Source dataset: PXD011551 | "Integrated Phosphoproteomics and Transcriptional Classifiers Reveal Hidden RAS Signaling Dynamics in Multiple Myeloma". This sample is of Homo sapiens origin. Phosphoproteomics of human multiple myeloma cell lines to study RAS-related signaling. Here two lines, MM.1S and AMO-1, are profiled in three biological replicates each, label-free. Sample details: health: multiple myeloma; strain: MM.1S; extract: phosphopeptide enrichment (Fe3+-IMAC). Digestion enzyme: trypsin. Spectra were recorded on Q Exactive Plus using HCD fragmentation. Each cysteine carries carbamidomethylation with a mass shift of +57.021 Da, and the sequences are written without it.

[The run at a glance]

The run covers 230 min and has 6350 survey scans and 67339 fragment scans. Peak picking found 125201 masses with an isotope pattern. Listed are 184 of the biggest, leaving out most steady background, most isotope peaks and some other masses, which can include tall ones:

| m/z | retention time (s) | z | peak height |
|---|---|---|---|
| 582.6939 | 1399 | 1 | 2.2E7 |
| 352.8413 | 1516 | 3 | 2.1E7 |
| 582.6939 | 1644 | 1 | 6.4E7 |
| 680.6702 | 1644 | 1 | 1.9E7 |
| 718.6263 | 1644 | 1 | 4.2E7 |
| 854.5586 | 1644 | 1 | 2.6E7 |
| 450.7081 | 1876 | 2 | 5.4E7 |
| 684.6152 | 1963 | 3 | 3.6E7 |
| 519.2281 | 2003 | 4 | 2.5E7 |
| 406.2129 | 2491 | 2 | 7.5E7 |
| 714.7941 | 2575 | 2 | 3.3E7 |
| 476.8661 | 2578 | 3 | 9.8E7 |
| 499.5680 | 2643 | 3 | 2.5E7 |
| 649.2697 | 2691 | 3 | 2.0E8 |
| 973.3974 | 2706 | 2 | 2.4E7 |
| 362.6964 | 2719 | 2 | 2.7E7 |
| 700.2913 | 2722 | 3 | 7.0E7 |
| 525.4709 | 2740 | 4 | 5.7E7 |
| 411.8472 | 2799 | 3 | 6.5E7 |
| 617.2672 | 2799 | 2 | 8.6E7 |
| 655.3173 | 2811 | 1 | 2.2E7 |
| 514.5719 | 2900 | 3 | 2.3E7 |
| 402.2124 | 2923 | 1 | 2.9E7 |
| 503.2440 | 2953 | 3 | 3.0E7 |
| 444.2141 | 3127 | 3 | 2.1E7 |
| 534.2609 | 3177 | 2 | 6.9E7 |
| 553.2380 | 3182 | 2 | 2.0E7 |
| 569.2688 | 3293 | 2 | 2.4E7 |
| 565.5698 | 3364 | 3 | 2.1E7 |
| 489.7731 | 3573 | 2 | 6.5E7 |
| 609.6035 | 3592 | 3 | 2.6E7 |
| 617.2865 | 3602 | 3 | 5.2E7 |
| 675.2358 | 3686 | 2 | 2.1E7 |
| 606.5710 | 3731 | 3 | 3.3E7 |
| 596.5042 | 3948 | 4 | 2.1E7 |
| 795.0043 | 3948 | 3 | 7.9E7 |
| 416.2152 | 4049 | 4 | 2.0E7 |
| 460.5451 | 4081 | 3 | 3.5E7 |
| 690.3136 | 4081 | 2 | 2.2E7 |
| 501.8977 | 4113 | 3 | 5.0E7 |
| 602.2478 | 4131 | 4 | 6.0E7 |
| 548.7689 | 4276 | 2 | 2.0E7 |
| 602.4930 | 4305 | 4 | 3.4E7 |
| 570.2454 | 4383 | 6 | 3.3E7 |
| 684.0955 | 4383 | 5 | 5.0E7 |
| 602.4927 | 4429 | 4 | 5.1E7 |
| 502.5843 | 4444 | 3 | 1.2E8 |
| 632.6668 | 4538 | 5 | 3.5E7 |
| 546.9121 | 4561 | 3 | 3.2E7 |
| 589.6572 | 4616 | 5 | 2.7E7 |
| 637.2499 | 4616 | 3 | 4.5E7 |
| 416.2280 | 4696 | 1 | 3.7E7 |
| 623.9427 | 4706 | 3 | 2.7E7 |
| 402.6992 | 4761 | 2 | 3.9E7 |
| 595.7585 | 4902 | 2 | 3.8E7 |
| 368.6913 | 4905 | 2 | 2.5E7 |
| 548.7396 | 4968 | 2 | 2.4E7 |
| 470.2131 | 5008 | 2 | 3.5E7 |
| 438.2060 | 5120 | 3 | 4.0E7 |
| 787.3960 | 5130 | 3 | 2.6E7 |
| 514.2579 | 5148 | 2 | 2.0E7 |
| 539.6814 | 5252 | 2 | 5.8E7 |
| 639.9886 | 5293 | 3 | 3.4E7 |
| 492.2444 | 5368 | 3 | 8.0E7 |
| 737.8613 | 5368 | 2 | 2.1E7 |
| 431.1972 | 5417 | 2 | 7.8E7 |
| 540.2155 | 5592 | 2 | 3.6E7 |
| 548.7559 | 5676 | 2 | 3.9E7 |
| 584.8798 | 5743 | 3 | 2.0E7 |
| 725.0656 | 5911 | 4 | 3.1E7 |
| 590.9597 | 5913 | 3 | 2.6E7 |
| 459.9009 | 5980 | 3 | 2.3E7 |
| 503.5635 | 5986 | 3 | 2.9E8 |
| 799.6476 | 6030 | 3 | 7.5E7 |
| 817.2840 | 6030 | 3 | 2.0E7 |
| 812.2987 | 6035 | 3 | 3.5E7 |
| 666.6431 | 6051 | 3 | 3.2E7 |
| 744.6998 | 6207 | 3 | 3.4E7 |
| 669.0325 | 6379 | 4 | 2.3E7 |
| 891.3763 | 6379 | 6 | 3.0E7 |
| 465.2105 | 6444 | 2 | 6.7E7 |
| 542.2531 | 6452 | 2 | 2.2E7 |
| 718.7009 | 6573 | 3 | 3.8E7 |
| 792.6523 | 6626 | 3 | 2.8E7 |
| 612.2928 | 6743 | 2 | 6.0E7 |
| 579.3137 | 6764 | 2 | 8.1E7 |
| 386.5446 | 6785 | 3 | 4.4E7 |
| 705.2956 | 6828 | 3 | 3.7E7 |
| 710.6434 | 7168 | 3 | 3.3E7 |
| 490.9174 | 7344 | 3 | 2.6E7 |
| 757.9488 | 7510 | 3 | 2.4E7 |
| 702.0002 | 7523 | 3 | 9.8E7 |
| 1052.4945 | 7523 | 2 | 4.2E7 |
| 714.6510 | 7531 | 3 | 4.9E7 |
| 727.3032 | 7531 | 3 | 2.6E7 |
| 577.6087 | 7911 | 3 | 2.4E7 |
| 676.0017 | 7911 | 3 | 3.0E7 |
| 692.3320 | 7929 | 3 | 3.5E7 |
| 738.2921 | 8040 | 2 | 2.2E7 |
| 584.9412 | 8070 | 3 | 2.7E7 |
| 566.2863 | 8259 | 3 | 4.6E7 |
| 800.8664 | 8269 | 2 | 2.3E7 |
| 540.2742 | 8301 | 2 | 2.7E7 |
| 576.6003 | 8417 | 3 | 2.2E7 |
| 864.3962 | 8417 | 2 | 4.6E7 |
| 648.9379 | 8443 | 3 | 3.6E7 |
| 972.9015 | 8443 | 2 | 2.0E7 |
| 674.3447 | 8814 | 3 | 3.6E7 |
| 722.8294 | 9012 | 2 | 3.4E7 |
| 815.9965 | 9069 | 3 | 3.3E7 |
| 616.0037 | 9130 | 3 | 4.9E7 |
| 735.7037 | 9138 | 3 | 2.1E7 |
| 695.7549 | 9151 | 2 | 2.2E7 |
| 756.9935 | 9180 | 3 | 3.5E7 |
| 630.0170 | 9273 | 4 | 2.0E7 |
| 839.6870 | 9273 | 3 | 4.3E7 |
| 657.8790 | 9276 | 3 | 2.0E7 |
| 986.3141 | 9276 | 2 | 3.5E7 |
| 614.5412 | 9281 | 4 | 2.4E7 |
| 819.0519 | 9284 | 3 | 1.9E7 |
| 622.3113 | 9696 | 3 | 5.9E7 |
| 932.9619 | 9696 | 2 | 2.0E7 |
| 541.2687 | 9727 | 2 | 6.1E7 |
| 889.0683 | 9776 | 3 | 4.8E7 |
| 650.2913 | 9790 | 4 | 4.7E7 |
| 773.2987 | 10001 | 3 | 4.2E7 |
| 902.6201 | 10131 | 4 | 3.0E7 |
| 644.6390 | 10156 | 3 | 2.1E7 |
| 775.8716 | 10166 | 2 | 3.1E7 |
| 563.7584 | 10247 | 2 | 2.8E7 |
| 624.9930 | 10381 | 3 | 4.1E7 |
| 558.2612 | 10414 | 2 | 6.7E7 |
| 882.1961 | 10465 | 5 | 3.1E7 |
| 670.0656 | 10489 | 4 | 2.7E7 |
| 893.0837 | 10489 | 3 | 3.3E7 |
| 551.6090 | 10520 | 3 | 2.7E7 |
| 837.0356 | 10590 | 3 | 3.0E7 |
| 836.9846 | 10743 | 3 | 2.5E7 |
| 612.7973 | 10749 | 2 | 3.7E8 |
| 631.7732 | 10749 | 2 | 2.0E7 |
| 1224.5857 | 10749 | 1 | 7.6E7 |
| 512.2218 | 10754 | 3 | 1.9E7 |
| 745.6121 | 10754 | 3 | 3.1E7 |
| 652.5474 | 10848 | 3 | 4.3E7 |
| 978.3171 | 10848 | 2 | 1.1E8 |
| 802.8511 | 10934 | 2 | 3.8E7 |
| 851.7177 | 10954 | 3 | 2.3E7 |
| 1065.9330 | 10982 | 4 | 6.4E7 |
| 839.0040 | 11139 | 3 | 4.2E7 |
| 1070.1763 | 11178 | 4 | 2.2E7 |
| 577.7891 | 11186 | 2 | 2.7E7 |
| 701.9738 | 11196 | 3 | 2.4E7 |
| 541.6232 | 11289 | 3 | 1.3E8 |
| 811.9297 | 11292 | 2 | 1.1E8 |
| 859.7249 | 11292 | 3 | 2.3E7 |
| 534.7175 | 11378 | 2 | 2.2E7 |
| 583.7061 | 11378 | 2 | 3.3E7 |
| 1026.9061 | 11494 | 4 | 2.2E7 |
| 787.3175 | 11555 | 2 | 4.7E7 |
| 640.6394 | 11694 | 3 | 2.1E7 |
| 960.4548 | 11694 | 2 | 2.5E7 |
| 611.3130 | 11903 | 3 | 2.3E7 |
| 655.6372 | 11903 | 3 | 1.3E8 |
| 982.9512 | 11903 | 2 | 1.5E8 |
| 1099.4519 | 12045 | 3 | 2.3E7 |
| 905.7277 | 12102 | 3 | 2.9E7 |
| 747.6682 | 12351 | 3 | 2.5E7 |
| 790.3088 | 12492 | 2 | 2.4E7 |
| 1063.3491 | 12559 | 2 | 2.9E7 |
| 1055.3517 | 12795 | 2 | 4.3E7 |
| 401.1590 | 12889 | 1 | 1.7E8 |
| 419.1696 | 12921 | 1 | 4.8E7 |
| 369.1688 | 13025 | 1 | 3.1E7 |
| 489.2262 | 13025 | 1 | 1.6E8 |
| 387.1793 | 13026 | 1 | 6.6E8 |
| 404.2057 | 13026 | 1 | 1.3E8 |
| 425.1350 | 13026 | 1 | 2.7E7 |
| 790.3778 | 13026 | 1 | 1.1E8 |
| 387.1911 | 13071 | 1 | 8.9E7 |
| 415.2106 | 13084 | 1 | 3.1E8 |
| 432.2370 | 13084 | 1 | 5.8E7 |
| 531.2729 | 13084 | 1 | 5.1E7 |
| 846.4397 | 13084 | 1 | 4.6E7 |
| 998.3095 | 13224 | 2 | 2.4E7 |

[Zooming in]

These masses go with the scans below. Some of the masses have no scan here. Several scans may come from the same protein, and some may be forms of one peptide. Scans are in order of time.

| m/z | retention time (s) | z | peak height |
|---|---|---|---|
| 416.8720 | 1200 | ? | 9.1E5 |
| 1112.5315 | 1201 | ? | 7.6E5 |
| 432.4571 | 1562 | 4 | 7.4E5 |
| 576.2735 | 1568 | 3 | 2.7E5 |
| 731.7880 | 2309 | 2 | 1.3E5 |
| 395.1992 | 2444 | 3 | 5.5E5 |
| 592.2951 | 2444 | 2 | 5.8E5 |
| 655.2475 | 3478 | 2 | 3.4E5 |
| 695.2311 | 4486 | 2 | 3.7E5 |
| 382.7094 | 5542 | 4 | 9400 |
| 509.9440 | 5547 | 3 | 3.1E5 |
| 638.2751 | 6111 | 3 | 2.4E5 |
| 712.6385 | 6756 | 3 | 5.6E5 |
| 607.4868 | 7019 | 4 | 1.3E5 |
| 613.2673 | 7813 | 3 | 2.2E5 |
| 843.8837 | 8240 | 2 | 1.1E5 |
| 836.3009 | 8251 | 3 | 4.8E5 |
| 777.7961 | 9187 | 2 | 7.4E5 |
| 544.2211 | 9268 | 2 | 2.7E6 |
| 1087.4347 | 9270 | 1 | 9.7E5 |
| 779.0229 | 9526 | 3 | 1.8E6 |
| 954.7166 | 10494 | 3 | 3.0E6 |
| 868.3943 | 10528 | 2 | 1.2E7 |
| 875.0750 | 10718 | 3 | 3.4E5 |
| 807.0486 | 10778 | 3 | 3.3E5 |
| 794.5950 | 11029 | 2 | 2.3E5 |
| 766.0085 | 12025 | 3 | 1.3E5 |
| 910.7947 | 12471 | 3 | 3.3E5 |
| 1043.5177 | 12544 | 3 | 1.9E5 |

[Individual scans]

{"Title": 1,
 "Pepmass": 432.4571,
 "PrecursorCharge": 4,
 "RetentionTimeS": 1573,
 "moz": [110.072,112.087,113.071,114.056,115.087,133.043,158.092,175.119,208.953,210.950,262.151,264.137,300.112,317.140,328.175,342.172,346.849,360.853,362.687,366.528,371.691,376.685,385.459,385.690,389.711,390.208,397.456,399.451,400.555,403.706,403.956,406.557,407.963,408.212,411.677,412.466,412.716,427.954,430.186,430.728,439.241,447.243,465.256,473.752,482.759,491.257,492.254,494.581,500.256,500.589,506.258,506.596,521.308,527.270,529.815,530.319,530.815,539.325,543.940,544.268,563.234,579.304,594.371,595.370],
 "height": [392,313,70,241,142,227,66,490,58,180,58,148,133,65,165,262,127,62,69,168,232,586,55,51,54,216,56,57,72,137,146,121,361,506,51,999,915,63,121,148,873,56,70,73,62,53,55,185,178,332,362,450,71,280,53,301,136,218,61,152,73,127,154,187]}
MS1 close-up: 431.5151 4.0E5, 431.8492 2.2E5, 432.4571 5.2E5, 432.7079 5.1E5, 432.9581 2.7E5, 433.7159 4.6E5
Proposed sequence: [Acetyl]-ACRPRS[Phospho]PPRHQSR [0.99]
Source protein: Histone RNA hairpin-binding protein (SLBP, Q14493)
Assignments: 110.072 immonium H, 112.087 immonium R-NH3, 114.056 b1, 133.043 immonium C(cam), 158.092 y1-NH3, 175.119 y1, 262.151 y2, 264.137 y4^2, 342.172 b5^2, 376.685 b6-H3PO4^2, 390.208 y3, 407.963 prec-H3PO4^4, 408.212 prec-H3PO4^4 13C, 427.954 prec-H2O^4, 430.186 b3, 430.728 y7-NH3^2, 439.241 y7^2, 473.752 y8-H3PO4^2, 527.270 y4

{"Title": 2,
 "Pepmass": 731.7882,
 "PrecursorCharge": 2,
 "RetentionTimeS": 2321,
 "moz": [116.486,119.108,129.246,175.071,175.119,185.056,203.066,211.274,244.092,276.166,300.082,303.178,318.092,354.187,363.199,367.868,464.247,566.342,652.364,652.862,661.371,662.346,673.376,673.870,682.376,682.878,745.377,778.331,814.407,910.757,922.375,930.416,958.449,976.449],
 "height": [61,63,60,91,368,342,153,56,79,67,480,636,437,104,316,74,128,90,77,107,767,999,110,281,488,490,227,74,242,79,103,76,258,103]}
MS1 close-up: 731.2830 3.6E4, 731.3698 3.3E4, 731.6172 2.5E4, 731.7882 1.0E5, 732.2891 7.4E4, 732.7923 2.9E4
Proposed sequence: DSDAGSST[Phospho]PTTSTR [0.75] / DSDAGS[Phospho]STPTTSTR [0.15] / DSDAGSS[Phospho]TPTTSTR [0.05]
Too few site-determining ions to place the modification firmly.
Source protein: SWI/SNF-related matrix-associated actin-dependent regulator of chromatin subfamily A member 4 (SMARCA4, P51532)
Assignments (first sequence): 175.071 a2, 175.119 y1, 185.056 b2-H2O, 203.066 b2, 244.092 internal DAG, 276.166 y2, 300.082 b3-H2O, 318.092 b3, 363.199 y3, 464.247 y4, 662.346 y6, 745.377 y7-H3PO4

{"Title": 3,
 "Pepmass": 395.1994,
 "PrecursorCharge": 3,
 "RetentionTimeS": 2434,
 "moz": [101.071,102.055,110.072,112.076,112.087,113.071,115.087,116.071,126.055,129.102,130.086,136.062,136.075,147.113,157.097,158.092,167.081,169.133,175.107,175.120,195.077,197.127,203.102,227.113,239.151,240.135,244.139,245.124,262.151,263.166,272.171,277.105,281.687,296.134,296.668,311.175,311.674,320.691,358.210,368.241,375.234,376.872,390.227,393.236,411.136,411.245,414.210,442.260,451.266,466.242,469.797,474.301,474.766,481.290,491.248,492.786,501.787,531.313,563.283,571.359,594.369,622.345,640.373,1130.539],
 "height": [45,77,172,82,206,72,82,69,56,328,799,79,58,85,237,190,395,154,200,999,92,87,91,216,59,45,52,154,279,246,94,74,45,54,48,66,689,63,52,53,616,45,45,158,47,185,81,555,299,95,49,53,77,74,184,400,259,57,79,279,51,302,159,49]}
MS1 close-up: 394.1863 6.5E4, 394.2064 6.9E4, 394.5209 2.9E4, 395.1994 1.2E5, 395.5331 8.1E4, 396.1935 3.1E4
Proposed sequence: TTSRS[Phospho]PVLSR [0.90] / TTS[Phospho]RSPVLSR [0.05]
Too few site-determining ions to place the modification firmly.
Source protein: Mitogen-activated protein kinase kinase kinase kinase 4 (MAP4K4, O95819)
Assignments (first sequence): 112.087 immonium R-NH3, 158.092 y1-NH3, 175.107 a2, 175.120 y1, 203.102 b2, 244.139 y2-H2O, 245.124 y2-NH3, 262.151 y2, 320.691 y6-H3PO4^2, 358.210 y3-NH3, 375.234 y3, 411.136 internal SRS[Phospho], 442.260 y8-H3PO4^2, 474.301 y4, 491.248 y8^2, 492.786 y9-H3PO4^2, 571.359 y5, 640.373 y6-H3PO4

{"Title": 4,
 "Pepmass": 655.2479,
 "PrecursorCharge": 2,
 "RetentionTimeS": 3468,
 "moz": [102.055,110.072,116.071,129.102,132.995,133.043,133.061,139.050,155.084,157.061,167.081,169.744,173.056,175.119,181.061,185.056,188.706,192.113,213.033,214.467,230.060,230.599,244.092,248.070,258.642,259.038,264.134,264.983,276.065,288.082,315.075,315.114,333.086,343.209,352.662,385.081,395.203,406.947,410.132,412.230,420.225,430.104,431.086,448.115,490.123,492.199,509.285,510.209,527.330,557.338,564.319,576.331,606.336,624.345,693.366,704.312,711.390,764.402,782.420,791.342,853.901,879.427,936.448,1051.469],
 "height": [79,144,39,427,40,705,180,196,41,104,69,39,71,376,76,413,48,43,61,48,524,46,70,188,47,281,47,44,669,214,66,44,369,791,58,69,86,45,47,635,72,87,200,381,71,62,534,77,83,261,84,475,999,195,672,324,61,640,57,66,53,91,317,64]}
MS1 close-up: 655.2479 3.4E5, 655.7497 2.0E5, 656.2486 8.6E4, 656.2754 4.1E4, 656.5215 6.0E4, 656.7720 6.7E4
Proposed sequence: CDGDASPPS[Phospho]PAR [0.99]
Source protein: Histone RNA hairpin-binding protein (SLBP, Q14493)
Assignments: 133.043 a1, 173.056 internal DG, 175.119 y1, 244.092 internal GDA, 248.070 a2, 276.065 b2, 288.082 internal DGD, 315.075 b3-H2O, 333.086 b3, 343.209 y3, 352.662 y6^2, 412.230 y4-H3PO4, 430.104 b4-H2O, 448.115 b4, 492.199 y4-H2O, 509.285 y5-H3PO4, 510.209 y4, 606.336 y6-H3PO4, 693.366 y7-H3PO4, 704.312 y6, 764.402 y8-H3PO4, 791.342 y7, 879.427 y9-H3PO4, 936.448 y10-H3PO4, 1051.469 y11-H3PO4

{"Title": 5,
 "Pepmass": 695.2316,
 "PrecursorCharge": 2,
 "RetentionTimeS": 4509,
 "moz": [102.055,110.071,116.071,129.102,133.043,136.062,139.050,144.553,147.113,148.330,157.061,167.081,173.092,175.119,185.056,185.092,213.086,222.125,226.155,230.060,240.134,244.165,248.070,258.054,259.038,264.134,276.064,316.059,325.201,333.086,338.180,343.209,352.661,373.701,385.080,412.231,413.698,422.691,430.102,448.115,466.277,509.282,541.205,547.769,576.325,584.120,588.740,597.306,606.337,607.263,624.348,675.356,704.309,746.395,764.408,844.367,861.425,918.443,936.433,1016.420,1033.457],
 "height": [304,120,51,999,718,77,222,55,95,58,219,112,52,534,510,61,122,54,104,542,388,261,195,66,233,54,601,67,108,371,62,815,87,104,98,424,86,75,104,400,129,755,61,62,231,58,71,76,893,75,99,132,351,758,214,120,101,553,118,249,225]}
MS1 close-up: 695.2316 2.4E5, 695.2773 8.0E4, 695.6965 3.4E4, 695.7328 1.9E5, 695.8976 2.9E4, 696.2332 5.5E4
Against scan 4, this peptide measures about 79.97 Da heavier. Shared peaks include that scan's b2, b3, b4, y1, y3, y6 and y6^2.
Proposed sequence: CDGDAS[Phospho]PPS[Phospho]PAR [0.99]
Source protein: Histone RNA hairpin-binding protein (SLBP, Q14493)
Assignments: 133.043 a1, 175.119 y1, 248.070 a2, 258.054 b2-H2O, 276.064 b2, 325.201 y3-H2O, 333.086 b3, 343.209 y3, 352.661 y6^2, 412.231 y4-H3PO4, 422.691 y8-H3PO4^2, 430.102 b4-H2O, 448.115 b4, 509.282 y5-H3PO4, 606.337 y6-H3PO4, 607.263 y5, 704.309 y6, 844.367 y8-H3PO4, 1016.420 y10-H3PO4

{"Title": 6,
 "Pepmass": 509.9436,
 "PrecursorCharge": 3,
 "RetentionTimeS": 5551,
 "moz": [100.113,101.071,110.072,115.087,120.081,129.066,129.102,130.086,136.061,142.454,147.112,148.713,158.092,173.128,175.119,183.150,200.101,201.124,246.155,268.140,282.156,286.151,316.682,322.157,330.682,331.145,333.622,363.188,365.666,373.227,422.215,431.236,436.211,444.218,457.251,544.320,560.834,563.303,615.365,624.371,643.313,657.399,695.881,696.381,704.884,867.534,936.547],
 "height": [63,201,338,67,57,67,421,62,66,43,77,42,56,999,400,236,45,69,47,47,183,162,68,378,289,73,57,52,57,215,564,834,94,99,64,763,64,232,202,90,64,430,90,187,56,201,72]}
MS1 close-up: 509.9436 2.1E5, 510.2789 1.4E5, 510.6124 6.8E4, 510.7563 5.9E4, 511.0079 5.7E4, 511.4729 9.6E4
Proposed sequence: TVHRS[Phospho]PLLLGAQR [0.98]
Source protein: Rho guanine nucleotide exchange factor 26 (ARHGEF26, Q96DR7)
Assignments: 101.071 immonium Q, 110.072 immonium H, 129.066 internal GA, 158.092 y1-NH3, 173.128 a2, 175.119 y1, 200.101 internal AQ, 201.124 b2, 282.156 b5-H3PO4^2, 286.151 y2-NH3, 330.682 b6-H3PO4^2, 331.145 b5^2, 431.236 y4, 436.211 b7^2, 544.320 y5, 563.303 b5-H3PO4, 615.365 y11-H3PO4^2, 657.399 y6, 704.884 y12-H2O^2, 867.534 y8

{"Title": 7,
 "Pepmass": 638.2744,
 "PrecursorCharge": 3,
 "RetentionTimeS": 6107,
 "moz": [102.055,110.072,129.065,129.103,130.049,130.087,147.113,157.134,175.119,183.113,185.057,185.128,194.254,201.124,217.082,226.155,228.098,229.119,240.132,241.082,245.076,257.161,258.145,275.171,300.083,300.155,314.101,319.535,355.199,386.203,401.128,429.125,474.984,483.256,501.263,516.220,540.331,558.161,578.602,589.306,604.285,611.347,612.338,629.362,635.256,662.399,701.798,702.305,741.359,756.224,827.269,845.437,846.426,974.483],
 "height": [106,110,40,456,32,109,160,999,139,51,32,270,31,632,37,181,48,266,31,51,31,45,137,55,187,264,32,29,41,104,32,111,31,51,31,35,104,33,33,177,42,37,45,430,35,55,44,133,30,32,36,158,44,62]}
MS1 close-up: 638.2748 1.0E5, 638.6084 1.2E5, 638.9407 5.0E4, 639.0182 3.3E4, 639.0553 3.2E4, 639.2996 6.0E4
Proposed sequence: ALDIDS[Phospho]DEESEPKEQK [0.99]
Source protein: Rho guanine nucleotide exchange factor 26 (ARHGEF26, Q96DR7)
Assignments: 102.055 immonium E, 129.103 y1-H2O, 130.087 y1-NH3, 147.113 y1, 157.134 a2, 185.128 b2, 201.124 internal LD-CO, 217.082 internal ES, 226.155 internal PK, 229.119 internal LD, 245.076 internal DE, 257.161 y2-H2O, 258.145 y2-NH3, 275.171 y2, 300.155 b3, 355.199 internal EPK, 386.203 y3-H2O, 483.256 internal PKEQ, 611.347 y5-H2O, 612.338 y5-NH3, 629.362 y5, 701.798 y12-H3PO4^2, 845.437 y7, 974.483 y8

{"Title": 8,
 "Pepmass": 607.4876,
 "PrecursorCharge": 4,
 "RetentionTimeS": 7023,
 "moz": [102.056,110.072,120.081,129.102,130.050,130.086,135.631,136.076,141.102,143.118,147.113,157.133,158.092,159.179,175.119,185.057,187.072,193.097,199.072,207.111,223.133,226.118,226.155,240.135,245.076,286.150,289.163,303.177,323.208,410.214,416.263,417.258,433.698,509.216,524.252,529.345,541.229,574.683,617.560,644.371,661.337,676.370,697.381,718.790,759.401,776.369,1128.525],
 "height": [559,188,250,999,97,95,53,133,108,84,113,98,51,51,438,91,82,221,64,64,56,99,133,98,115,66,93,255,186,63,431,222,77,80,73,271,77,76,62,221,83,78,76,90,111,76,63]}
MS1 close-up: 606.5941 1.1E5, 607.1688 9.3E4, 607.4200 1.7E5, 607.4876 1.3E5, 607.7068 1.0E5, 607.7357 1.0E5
Proposed sequence: RKTSS[Phospho]DDES[Phospho]EEDEDDLLQR [0.20] / RKTS[Phospho]S[Phospho]DDESEEDEDDLLQR [0.20] / RKTS[Phospho]SDDES[Phospho]EEDEDDLLQR [0.15] / RKT[Phospho]SS[Phospho]DDESEEDEDDLLQR [0.10] / something else [0.35]
Too few site-determining ions to place the modification firmly.
Source protein: U3 small nucleolar RNA-associated protein 18 homolog (UTP18, Q9Y5J1), if the peptide is right
Assignments (first sequence): 102.056 immonium E, 158.092 y1-NH3, 175.119 y1, 286.150 y2-NH3, 303.177 y2, 416.263 y3, 529.345 y4, 574.683 b9-H2O^2, 644.371 y5, 759.401 y6

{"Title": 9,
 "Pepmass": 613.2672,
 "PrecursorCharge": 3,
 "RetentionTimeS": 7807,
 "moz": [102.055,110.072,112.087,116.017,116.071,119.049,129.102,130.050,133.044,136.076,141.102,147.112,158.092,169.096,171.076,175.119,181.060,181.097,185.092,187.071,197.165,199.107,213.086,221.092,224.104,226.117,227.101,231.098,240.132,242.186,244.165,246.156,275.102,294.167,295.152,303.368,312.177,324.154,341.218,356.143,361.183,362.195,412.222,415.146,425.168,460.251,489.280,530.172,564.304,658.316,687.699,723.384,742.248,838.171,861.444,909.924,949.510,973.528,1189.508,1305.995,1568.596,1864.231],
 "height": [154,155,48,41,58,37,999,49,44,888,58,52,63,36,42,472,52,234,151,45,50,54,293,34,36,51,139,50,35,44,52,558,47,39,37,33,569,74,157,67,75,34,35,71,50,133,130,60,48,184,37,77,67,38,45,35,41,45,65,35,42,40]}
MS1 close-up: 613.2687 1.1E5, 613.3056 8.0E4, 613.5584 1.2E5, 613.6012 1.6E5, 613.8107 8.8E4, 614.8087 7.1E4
Proposed sequence: KIPDPDSDDVS[Phospho]EVDAR [0.80] / KIPDPDS[Phospho]DDVSEVDAR [0.15]
Too few site-determining ions to place the modification firmly.
Source protein: SWI/SNF-related matrix-associated actin-dependent regulator of chromatin subfamily A member 4 (SMARCA4, P51532)
Assignments (first sequence): 102.055 immonium E, 112.087 immonium R-NH3, 158.092 y1-NH3, 175.119 y1, 181.097 y3^2, 242.186 b2, 246.156 y2, 295.152 y5^2, 361.183 y3, 415.146 internal DPDS, 425.168 internal PDPD, 460.251 y4, 530.172 internal PDSDD, 658.316 y6-H3PO4, 1189.508 y11-H3PO4

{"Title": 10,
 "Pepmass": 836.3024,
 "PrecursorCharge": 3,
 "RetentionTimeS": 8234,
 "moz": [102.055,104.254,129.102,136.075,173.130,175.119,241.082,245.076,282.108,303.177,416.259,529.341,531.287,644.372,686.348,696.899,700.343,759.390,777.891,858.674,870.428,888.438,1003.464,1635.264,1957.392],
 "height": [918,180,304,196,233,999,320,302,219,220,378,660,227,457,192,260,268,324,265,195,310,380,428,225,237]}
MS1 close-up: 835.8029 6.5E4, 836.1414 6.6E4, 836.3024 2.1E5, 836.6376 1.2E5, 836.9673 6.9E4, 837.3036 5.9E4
Proposed sequence: RKTS[Phospho]S[Phospho]DDES[Phospho]EEDEDDLLQR [0.35] / RKT[Phospho]SS[Phospho]DDES[Phospho]EEDEDDLLQR [0.15] / RKT[Phospho]S[Phospho]SDDES[Phospho]EEDEDDLLQR [0.15] / RKT[Phospho]S[Phospho]S[Phospho]DDESEEDEDDLLQR [0.15] / something else [0.20]
Too few site-determining ions to place the modification firmly.
Source protein: U3 small nucleolar RNA-associated protein 18 homolog (UTP18, Q9Y5J1)
Assignments (first sequence): 102.055 immonium E, 175.119 y1, 245.076 internal DE, 303.177 y2, 416.259 y3, 529.341 y4, 644.372 y5, 759.390 y6, 870.428 y7-H2O, 888.438 y7, 1003.464 y8

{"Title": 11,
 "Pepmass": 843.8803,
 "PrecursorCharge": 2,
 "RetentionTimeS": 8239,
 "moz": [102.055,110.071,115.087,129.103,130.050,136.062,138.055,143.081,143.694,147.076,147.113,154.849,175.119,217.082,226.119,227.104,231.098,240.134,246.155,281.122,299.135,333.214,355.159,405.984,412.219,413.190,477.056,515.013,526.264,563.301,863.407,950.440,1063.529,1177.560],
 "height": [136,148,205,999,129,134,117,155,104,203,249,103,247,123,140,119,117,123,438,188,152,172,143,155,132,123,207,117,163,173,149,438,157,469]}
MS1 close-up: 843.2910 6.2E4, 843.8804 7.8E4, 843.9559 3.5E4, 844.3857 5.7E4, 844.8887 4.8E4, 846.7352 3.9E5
Proposed sequence: AAS[Phospho]SLNLSNGETESVK [0.60] / AASS[Phospho]LNLSNGETESVK [0.35]
Too few site-determining ions to place the modification firmly.
Source protein: Mitogen-activated protein kinase kinase kinase kinase 4 (MAP4K4, O95819)
Assignments (first sequence): 102.055 immonium E, 115.087 a2, 129.103 y1-H2O, 143.081 b2, 147.113 y1, 299.135 b4-H3PO4, 333.214 y3, 412.219 b5-H3PO4, 526.264 b6-H3PO4, 563.301 y5, 863.407 y8, 950.440 y9, 1063.529 y10, 1177.560 y11

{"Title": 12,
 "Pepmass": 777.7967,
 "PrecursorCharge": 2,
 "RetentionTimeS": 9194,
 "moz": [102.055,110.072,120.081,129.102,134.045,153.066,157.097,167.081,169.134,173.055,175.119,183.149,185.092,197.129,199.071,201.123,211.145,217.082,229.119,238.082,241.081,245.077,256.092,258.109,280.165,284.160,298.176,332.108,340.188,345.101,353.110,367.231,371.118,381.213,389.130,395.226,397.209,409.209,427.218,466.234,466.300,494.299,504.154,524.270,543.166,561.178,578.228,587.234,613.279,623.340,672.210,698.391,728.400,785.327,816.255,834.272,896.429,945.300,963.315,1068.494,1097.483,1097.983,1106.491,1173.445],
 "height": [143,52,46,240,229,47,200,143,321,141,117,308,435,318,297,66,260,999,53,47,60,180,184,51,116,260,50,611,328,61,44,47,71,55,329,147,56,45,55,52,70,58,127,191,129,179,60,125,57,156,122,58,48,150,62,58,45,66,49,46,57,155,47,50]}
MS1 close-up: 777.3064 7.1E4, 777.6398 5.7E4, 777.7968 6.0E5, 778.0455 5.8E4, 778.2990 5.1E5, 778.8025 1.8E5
Proposed sequence: VPSPLEGSEGDGDT[Phospho]D [0.99]
Source protein: Pseudouridylate synthase 1 homolog (PUS1, Q9Y606)
Assignments: 102.055 immonium E, 134.045 y1, 157.097 internal PS-CO, 167.081 internal PS-H2O, 169.134 a2, 173.055 internal GD, 183.149 internal PL-CO, 185.092 internal PS, 197.129 b2, 211.145 internal PL, 217.082 y2-H3PO4, 280.165 internal SPL-H2O, 284.160 b3, 298.176 internal SPL, 332.108 y3-H3PO4, 340.188 internal PLE, 381.213 b4, 389.130 y4-H3PO4, 395.226 internal PSPL, 397.209 internal PLEG, 427.218 internal SPLE, 466.300 a5, 494.299 b5, 504.154 y5-H3PO4, 524.270 internal PSPLE, 561.178 y6-H3PO4, 613.279 internal PLEGSE, 623.340 b6, 834.272 y9-H3PO4, 896.429 b9, 963.315 y10-H3PO4, 1068.494 b11, 1173.445 y12-H3PO4

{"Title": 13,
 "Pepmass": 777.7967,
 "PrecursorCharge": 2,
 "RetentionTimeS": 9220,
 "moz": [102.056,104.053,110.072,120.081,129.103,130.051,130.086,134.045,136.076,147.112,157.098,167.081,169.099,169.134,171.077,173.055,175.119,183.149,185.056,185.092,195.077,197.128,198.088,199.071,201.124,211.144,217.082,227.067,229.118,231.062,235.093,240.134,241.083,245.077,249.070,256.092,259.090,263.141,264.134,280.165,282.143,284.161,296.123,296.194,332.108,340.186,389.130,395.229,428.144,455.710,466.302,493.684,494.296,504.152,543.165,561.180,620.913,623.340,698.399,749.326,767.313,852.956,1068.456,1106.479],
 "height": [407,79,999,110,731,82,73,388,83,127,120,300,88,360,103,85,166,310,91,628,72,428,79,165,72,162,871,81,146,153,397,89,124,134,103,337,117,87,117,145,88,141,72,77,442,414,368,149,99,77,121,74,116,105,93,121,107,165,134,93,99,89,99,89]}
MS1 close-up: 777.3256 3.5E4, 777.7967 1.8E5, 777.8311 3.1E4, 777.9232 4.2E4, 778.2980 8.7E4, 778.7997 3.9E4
The same precursor as scan 12 and at about the same time. A modification may sit on another residue here, which would move the fragments between the two sites. Recurring here: scan 12's b2, b3, b5, b6 and y1.
Proposed sequence: VPSPLEGS[Phospho]EGDGDTD [0.80] / VPSPLEGSEGDGDT[Phospho]D [0.10]
Too few site-determining ions to place the modification firmly.
Source protein: Pseudouridylate synthase 1 homolog (PUS1, Q9Y606)
Assignments (first sequence): 102.056 immonium E, 134.045 y1, 169.134 a2, 197.128 b2, 217.082 y2-H2O, 235.093 y2, 264.134 internal PSP-H2O, 282.143 internal PSP, 284.161 b3, 332.108 y3-H2O, 340.186 internal PLE, 389.130 y4-H2O, 395.229 internal PSPL, 466.302 a5, 494.296 b5, 504.152 y5-H2O, 561.180 y6-H2O, 623.340 b6

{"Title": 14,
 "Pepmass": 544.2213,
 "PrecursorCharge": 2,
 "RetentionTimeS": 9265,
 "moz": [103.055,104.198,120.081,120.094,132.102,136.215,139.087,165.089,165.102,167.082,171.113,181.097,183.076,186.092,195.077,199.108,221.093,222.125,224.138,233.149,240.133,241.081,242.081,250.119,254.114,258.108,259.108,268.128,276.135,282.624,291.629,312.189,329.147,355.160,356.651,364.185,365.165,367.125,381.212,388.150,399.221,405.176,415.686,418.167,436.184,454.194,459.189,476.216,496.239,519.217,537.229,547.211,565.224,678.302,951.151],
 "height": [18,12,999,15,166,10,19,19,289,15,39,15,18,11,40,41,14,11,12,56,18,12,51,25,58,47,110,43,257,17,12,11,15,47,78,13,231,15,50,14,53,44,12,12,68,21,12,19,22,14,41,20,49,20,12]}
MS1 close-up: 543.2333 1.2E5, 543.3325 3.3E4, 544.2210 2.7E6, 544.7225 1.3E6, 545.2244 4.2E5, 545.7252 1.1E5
Proposed sequence: FQEADS[Phospho]PTL [0.99]
Source protein: Integrin beta-7 (ITGB7, P26010)
Assignments: 120.081 immonium F, 132.102 y1, 171.113 internal PT-CO, 181.097 internal PT-H2O, 199.108 internal PT, 233.149 y2, 258.108 internal QE, 259.108 b2-NH3, 276.135 b2, 312.189 y3-H2O, 329.147 internal QEA, 388.150 b3-NH3, 399.221 y4-H3PO4, 405.176 b3, 459.189 b4-NH3, 476.216 b4

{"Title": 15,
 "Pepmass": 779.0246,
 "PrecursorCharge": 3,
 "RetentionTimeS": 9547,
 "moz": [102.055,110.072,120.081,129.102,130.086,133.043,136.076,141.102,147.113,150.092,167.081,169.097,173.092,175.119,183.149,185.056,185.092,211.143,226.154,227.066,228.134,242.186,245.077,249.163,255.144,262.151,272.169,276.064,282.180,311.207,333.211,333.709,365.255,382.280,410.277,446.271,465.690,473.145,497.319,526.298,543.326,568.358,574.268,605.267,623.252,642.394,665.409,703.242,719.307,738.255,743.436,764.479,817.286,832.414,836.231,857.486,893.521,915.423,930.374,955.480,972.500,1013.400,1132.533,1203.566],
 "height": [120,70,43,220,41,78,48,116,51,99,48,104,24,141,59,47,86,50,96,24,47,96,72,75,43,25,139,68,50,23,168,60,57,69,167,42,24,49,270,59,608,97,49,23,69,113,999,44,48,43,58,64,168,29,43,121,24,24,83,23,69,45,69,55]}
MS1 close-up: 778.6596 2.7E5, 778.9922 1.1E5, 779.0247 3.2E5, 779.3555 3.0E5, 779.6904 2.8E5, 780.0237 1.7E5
Proposed sequence: TRS[Phospho]YDNLTTACDNTVPLASR [0.65] / T[Phospho]RSYDNLTTACDNTVPLASR [0.20] / something else [0.15]
Too few site-determining ions to place the modification firmly.
Source protein: Phosphatidylinositol-3,5-bisphosphate 3-phosphatase MTMR3 (MTMR3, Q13615)
Assignments (first sequence): 133.043 immonium C(cam), 136.076 immonium Y, 175.119 y1, 262.151 y2, 272.169 y5^2, 282.180 internal PLA, 446.271 y4, 465.690 b7^2, 526.298 y5-NH3, 543.326 y5, 605.267 b5-H3PO4, 642.394 y6, 703.242 b5, 719.307 b6-H3PO4, 743.436 y7, 817.286 b6, 857.486 y8, 930.374 b7, 955.480 y9-NH3, 972.500 y9, 1013.400 b8-H2O, 1132.533 y10, 1203.566 y11

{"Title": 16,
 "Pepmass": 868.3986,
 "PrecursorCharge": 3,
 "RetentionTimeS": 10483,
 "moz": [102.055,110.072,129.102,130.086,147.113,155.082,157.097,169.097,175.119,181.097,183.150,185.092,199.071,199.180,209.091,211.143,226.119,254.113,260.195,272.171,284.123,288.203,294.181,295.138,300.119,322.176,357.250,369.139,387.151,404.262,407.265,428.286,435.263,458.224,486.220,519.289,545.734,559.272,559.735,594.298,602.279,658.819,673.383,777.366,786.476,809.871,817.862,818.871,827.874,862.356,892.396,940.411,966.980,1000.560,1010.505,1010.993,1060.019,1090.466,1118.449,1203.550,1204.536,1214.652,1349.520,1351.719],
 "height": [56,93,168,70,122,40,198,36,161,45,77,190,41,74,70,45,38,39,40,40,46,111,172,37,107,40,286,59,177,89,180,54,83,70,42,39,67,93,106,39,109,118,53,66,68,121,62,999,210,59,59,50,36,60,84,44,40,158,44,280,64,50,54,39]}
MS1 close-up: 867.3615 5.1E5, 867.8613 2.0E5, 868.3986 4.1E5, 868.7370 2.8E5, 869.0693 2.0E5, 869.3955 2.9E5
Proposed sequence: SPSDVSASES[Phospho]PQHDVVDLGSTAPLK [0.80] / SPSDVSAS[Phospho]ESPQHDVVDLGSTAPLK [0.15]
Too few site-determining ions to place the modification firmly.
Source protein: Transmembrane protein 102 (TMEM102, Q8N9M5)
Assignments (first sequence): 102.055 immonium E, 110.072 immonium H, 129.102 y1-H2O, 130.086 y1-NH3, 147.113 y1, 157.097 a2, 185.092 b2, 254.113 b3-H2O, 260.195 y2, 300.119 internal PSD, 357.250 y3, 369.139 b4-H2O, 387.151 b4, 428.286 y4, 458.224 a5, 486.220 b5, 673.383 y7, 786.476 y8, 966.980 y19-H3PO4^2, 1000.560 y10, 1010.505 y20-H3PO4^2, 1060.019 y21-H3PO4^2, 1214.652 y12, 1351.719 y13

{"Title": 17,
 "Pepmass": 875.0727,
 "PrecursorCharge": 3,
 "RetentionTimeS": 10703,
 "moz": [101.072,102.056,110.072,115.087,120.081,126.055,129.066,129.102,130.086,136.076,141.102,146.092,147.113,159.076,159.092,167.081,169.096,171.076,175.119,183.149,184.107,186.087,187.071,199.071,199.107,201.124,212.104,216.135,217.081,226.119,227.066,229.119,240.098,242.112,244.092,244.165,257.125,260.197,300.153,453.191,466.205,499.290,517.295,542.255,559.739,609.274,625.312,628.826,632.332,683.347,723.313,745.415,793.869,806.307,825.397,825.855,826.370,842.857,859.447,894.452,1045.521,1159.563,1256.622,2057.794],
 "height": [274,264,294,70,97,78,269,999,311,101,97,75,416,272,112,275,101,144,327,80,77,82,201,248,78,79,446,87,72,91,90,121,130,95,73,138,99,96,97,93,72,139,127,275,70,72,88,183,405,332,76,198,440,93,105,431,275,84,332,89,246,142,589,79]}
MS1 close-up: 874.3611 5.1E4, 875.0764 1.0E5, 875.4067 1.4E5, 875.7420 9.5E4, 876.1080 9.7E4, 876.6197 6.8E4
Proposed sequence: DASKAS[Phospho]PSVSTAGQPNWNLDEQLK [0.85] / DAS[Phospho]KASPSVSTAGQPNWNLDEQLK [0.10]
Too few site-determining ions to place the modification firmly.
Source protein: AT-rich interactive domain-containing protein 3B (ARID3B, Q8IVW6)
Assignments (first sequence): 101.072 immonium Q, 102.056 immonium E, 129.102 y1-H2O, 130.086 y1-NH3, 147.113 y1, 159.076 a2, 159.092 immonium W, 187.071 b2, 257.125 internal AGQ, 260.197 y2, 453.191 b9-H2O^2, 499.290 y4-H2O, 517.295 y4, 542.255 b6-H3PO4, 625.312 internal PNWNL, 628.826 y10^2, 632.332 y5, 745.415 y6, 806.307 b8-H2O, 825.397 b9-H3PO4, 859.447 y7, 1045.521 y8, 1159.563 y9, 1256.622 y10

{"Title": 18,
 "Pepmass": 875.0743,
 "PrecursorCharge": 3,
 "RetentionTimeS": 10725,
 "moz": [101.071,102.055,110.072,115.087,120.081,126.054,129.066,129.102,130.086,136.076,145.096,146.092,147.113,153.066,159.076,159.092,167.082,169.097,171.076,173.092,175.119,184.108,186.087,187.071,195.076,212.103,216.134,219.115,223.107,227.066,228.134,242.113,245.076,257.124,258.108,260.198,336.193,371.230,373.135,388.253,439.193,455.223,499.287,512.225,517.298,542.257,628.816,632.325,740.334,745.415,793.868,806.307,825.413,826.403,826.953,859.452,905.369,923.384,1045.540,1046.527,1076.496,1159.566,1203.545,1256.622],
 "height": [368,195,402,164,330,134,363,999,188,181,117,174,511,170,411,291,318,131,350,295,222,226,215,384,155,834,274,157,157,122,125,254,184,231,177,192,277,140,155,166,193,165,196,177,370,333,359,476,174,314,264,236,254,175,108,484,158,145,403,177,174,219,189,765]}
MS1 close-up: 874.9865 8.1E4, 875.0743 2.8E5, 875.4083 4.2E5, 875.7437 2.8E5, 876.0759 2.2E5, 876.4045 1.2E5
The same precursor as scan 17 and at about the same time. Shared peaks include that scan's y4, y5, y6, y7, y8, y9, y10 and y10^2.
Proposed sequence: DASKAS[Phospho]PSVSTAGQPNWNLDEQLK [0.80] / DAS[Phospho]KASPSVSTAGQPNWNLDEQLK [0.15]
Too few site-determining ions to place the modification firmly.
Source protein: AT-rich interactive domain-containing protein 3B (ARID3B, Q8IVW6)
Assignments (first sequence): 101.071 immonium Q, 102.055 immonium E, 129.066 internal AG, 129.102 y1-H2O, 130.086 y1-NH3, 145.096 internal TA-CO, 147.113 y1, 159.076 a2, 159.092 immonium W, 173.092 internal TA, 184.108 internal PN-CO, 186.087 internal GQ, 187.071 b2, 212.103 internal PN, 216.134 internal SK, 227.066 internal DE-H2O, 228.134 internal NL, 245.076 internal DE, 257.124 internal AGQ, 258.108 internal EQ, 260.198 y2, 371.230 y3-NH3, 373.135 internal DEQ, 388.253 y3, 455.223 b5-H2O, 499.287 y4-H2O, 512.225 internal PNWN, 517.298 y4, 542.257 b6-H3PO4, 628.816 y10^2, 632.325 y5, 740.334 internal PNWNLD, 745.415 y6, 806.307 b8-H2O, 825.413 b9-H3PO4, 859.452 y7, 905.369 b9-H2O, 923.384 b9, 1045.540 y8, 1159.566 y9, 1256.622 y10

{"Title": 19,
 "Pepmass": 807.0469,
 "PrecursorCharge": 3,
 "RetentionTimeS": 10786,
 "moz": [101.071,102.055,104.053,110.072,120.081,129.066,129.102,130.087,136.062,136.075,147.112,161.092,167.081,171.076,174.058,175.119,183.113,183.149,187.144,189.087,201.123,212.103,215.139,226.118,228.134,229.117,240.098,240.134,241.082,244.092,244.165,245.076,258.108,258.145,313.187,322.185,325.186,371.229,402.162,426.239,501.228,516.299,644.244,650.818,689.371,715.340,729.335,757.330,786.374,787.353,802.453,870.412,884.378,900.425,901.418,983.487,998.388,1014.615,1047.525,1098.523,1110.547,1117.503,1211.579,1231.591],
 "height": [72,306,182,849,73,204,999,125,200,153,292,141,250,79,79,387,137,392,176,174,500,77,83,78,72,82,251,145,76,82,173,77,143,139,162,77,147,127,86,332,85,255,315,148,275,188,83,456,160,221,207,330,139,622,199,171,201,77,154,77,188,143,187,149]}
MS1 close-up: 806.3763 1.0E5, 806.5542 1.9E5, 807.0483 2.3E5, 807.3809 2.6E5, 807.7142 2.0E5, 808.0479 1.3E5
Proposed sequence: TSSACHILINNPINACELS[Phospho]PK [0.99]
Source protein: Centriolar coiled-coil protein of 110 kDa (CCP110, O43303)
Assignments: 102.055 immonium E, 110.072 immonium H, 129.102 y1-H2O, 130.087 y1-NH3, 147.112 y1, 161.092 a2, 171.076 b2-H2O, 189.087 b2, 244.165 y2, 258.108 b3-H2O, 313.187 y3-H3PO4, 325.186 internal NPI, 644.244 b6, 715.340 y6-H3PO4, 729.335 a7, 757.330 b7, 786.374 y7-H3PO4, 870.412 b8, 900.425 y8-H3PO4, 983.487 b9, 1211.579 b11

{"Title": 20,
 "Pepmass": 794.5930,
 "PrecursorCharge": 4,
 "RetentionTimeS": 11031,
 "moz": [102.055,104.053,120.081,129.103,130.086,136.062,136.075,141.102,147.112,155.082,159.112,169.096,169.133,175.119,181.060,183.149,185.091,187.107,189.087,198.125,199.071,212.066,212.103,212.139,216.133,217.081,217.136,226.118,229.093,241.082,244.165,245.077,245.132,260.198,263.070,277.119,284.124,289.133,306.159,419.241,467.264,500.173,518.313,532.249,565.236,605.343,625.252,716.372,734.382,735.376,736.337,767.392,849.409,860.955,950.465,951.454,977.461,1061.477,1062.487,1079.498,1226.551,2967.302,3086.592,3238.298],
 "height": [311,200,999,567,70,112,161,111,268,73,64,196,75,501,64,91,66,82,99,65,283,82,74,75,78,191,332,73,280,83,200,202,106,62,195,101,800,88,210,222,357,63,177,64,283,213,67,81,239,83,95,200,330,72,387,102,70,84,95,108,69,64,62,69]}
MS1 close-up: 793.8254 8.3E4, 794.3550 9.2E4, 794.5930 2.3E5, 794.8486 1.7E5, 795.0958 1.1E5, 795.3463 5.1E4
Proposed sequence: KSS[Phospho]SGSSDSKESMSTVPADFETDESVLMR isolated at M+1 [0.15] / KSSSGSSDSKESMS[Phospho]TVPADFETDESVLMR isolated at M+1 [0.10] / KSSSGSSDSKESMST[Phospho]VPADFETDESVLMR isolated at M+1 [0.10] / KSSSGS[Phospho]SDSKESMSTVPADFETDESVLMR isolated at M+1 [0.10] / something else [0.55]
Too few site-determining ions to place the modification firmly.
Source protein: Histone RNA hairpin-binding protein (SLBP, Q14493), if the peptide is right
Assignments (first sequence): 102.055 immonium E, 104.053 immonium M, 120.081 immonium F, 175.119 y1, 198.125 b2-H2O, 216.133 b2, 284.124 internal PAD, 289.133 y2-NH3, 306.159 y2, 419.241 y3, 518.313 y4, 605.343 y5, 716.372 y6-H2O, 734.382 y6, 849.409 y7, 950.465 y8, 1061.477 y9-H2O, 1062.487 y9-H2O 13C, 1079.498 y9, 1226.551 y10

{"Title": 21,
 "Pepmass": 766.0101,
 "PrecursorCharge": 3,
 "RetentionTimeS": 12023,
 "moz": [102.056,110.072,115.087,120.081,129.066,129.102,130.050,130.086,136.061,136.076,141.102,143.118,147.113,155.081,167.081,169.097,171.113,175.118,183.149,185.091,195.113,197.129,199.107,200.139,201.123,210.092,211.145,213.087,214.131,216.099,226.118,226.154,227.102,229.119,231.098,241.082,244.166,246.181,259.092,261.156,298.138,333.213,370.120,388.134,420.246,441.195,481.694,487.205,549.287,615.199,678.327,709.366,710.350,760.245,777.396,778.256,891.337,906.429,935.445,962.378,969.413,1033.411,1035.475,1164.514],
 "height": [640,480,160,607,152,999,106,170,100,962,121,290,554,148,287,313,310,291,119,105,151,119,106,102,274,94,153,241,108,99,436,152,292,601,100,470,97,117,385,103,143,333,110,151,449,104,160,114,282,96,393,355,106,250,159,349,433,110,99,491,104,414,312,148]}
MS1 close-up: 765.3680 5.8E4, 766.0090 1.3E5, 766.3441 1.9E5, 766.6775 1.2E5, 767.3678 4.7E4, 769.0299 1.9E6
Proposed sequence: RGSM[Oxidation]SY[Phospho]LAAVEEEVEESSVK [0.85] / RGS[Phospho]M[Oxidation]SYLAAVEEEVEESSVK [0.10]
Too few site-determining ions to place the modification firmly.
Source protein: Nesprin-2 (SYNE2, Q8WXH0)
Assignments (first sequence): 102.056 immonium E, 129.102 y1-H2O, 130.086 y1-NH3, 136.076 immonium Y, 147.113 y1, 214.131 b2, 246.181 y2, 333.213 y3, 388.134 internal EEE, 420.246 y4, 481.694 b8^2, 487.205 internal VEEE, 549.287 y5, 678.327 y6, 760.245 b6-H2O, 777.396 y7, 778.256 b6, 891.337 b7, 906.429 y8, 962.378 b8, 969.413 b9-CH4SO, 1033.411 b9, 1035.475 y9, 1164.514 y10

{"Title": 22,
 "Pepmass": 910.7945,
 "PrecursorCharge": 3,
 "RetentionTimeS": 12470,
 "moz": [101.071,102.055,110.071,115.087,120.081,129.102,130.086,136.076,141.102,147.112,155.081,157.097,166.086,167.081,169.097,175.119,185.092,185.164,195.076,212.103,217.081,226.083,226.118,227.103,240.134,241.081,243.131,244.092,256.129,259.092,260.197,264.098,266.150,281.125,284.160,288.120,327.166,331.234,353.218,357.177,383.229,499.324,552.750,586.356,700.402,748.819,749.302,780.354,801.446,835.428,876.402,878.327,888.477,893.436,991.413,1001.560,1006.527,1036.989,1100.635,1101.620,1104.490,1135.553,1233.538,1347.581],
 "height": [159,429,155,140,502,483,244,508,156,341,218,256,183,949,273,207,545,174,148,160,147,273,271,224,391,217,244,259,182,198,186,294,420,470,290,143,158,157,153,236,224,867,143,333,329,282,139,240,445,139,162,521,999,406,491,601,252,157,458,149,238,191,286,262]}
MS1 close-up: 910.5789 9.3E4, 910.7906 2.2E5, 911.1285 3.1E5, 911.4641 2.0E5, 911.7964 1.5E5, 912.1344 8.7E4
Proposed sequence: LPS[Phospho]QENELLENPSVVLSTNSPAALK [0.99]
Source protein: Rho guanine nucleotide exchange factor 26 (ARHGEF26, Q96DR7)
Assignments: 101.071 immonium Q, 102.055 immonium E, 129.102 y1-H2O, 130.086 y1-NH3, 141.102 internal PA-CO, 147.112 y1, 157.097 internal PS-CO, 167.081 internal PS-H2O, 169.097 internal PA, 185.092 internal PS, 212.103 internal NP, 226.083 internal EN-H2O, 240.134 internal PAA, 243.131 internal EL, 244.092 internal EN, 256.129 internal SPA, 260.197 y2, 266.150 internal PSV-H2O, 284.160 internal PSV, 327.166 internal SPAA, 331.234 y3, 353.218 internal PAAL, 357.177 internal NEL, 383.229 internal PSVV, 499.324 y5, 586.356 y6, 700.402 y7, 780.354 b7-H3PO4, 801.446 y8, 878.327 b7, 888.477 y9, 893.436 b8-H3PO4, 991.413 b8, 1001.560 y10, 1006.527 b9-H3PO4, 1100.635 y11, 1104.490 b9, 1135.553 b10-H3PO4, 1233.538 b10, 1347.581 b11

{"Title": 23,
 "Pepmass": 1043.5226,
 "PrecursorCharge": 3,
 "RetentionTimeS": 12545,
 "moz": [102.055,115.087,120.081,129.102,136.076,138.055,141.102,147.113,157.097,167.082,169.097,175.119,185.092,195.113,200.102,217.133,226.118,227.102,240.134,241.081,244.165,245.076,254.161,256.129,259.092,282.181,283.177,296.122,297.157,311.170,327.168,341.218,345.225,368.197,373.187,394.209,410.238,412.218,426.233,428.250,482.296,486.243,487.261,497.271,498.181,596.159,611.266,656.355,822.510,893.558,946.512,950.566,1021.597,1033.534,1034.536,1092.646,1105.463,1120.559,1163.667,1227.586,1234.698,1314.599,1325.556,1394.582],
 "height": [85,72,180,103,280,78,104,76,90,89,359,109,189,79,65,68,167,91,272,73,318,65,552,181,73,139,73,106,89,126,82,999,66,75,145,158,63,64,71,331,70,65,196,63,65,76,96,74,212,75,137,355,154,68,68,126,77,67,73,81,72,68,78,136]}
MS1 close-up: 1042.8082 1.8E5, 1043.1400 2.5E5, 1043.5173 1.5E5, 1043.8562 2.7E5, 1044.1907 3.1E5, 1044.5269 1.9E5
Proposed sequence: RPS[Phospho]YSSSLFGYSPAAATAAAAAGAPALLSPPK [0.40] / RPSYSSS[Phospho]LFGYSPAAATAAAAAGAPALLSPPK [0.25] / RPSYS[Phospho]SSLFGYSPAAATAAAAAGAPALLSPPK [0.20] / RPSYSS[Phospho]SLFGYSPAAATAAAAAGAPALLSPPK [0.15]
Too few site-determining ions to place the modification firmly.
Source protein: AT-rich interactive domain-containing protein 3B (ARID3B, Q8IVW6)
Assignments (first sequence): 120.081 immonium F, 129.102 y1-H2O, 136.076 immonium Y, 141.102 internal PA-CO, 147.113 y1, 157.097 internal SP-CO, 167.082 internal SP-H2O, 169.097 internal PA, 185.092 internal SP, 195.113 internal PP, 200.102 internal AAG, 226.118 internal GAP, 240.134 internal PAA, 244.165 y2, 254.161 b2, 256.129 internal SPA, 282.181 internal PAL, 297.157 internal AGAP, 311.170 internal PAAA, 327.168 internal SPAA, 341.218 y3, 410.238 y4-H2O, 412.218 internal PAAAT, 428.250 y4, 482.296 internal PALLS, 486.243 b4-H3PO4, 822.510 y8, 950.566 y10, 1021.597 y11, 1092.646 y12, 1105.463 b9, 1227.586 b11-H3PO4, 1325.556 b11, 1394.582 b12-H2O

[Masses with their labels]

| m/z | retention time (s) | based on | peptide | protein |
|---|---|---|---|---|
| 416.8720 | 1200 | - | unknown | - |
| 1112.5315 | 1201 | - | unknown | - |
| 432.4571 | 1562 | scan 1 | [Acetyl]-ACRPRS[Phospho]PPRHQSR | SLBP |
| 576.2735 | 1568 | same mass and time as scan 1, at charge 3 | [Acetyl]-ACRPRS[Phospho]PPRHQSR | SLBP |
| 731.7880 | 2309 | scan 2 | DSDAGSST[Phospho]PTTSTR (site uncertain) | SMARCA4 |
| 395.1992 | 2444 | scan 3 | TTSRS[Phospho]PVLSR (site uncertain) | MAP4K4 |
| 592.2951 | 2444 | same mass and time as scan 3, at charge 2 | TTSRS[Phospho]PVLSR (site uncertain) | MAP4K4 |
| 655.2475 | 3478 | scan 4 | CDGDASPPS[Phospho]PAR | SLBP |
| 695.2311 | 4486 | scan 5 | CDGDAS[Phospho]PPS[Phospho]PAR | SLBP |
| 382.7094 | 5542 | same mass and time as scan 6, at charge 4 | TVHRS[Phospho]PLLLGAQR | ARHGEF26 |
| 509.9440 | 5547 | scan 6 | TVHRS[Phospho]PLLLGAQR | ARHGEF26 |
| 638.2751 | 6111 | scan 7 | ALDIDS[Phospho]DEESEPKEQK | ARHGEF26 |
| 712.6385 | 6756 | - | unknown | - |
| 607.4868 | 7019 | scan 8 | RKTSS[Phospho]DDES[Phospho]EEDEDDLLQR (only a guess) | UTP18, if the peptide is right |
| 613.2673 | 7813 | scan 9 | KIPDPDSDDVS[Phospho]EVDAR (site uncertain) | SMARCA4 |
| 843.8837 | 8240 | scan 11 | AAS[Phospho]SLNLSNGETESVK (site uncertain) | MAP4K4 |
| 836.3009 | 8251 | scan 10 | RKTS[Phospho]S[Phospho]DDES[Phospho]EEDEDDLLQR (site uncertain) | UTP18 |
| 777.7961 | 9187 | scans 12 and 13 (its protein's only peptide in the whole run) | VPSPLEGSEGDGDT[Phospho]D | PUS1 (rests on one peptide) |
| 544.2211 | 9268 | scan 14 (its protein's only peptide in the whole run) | FQEADS[Phospho]PTL | ITGB7 (rests on one peptide) |
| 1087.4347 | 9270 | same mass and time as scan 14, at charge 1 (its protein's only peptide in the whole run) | FQEADS[Phospho]PTL | ITGB7 (rests on one peptide) |
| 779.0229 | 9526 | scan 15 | TRS[Phospho]YDNLTTACDNTVPLASR (site uncertain) | MTMR3 |
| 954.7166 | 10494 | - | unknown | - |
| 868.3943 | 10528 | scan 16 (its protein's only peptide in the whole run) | SPSDVSASES[Phospho]PQHDVVDLGSTAPLK (site uncertain) | TMEM102 (rests on one peptide) |
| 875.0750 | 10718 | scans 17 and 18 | DASKAS[Phospho]PSVSTAGQPNWNLDEQLK (site uncertain) | ARID3B |
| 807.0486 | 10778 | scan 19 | TSSACHILINNPINACELS[Phospho]PK | CCP110 |
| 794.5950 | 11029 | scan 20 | KSS[Phospho]SGSSDSKESMSTVPADFETDESVLMR isolated at M+1 (only a guess) | SLBP, if the peptide is right |
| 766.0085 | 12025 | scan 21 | RGSM[Oxidation]SY[Phospho]LAAVEEEVEESSVK (site uncertain) | SYNE2 |
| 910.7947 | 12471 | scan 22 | LPS[Phospho]QENELLENPSVVLSTNSPAALK | ARHGEF26 |
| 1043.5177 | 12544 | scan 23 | RPS[Phospho]YSSSLFGYSPAAATAAAAAGAPALLSPPK (site uncertain) | ARID3B |

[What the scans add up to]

- Scans 1, 4 and 5: 2 peptides of Histone RNA hairpin-binding protein (SLBP, Q14493). These scans cover residues 2-26 of its 270 residues. Scan 20 may belong here too.
- Scans 2 and 9: 2 peptides of SWI/SNF-related matrix-associated actin-dependent regulator of chromatin subfamily A member 4 (SMARCA4, P51532). These scans cover residues 689-704 and 1416-1429 of its 1647 residues.
- Scans 3 and 11: 2 peptides of Mitogen-activated protein kinase kinase kinase kinase 4 (MAP4K4, O95819). These scans cover residues 627-636 and 798-813 of its 1239 residues.
- Scans 6, 7 and 22: 3 peptides of Rho guanine nucleotide exchange factor 26 (ARHGEF26, Q96DR7). These scans cover residues 76-88, 220-244 and 387-402 of its 871 residues.
- Scans 17, 18 and 23: 2 peptides of AT-rich interactive domain-containing protein 3B (ARID3B, Q8IVW6). These scans cover residues 160-183 and 328-359 of its 561 residues.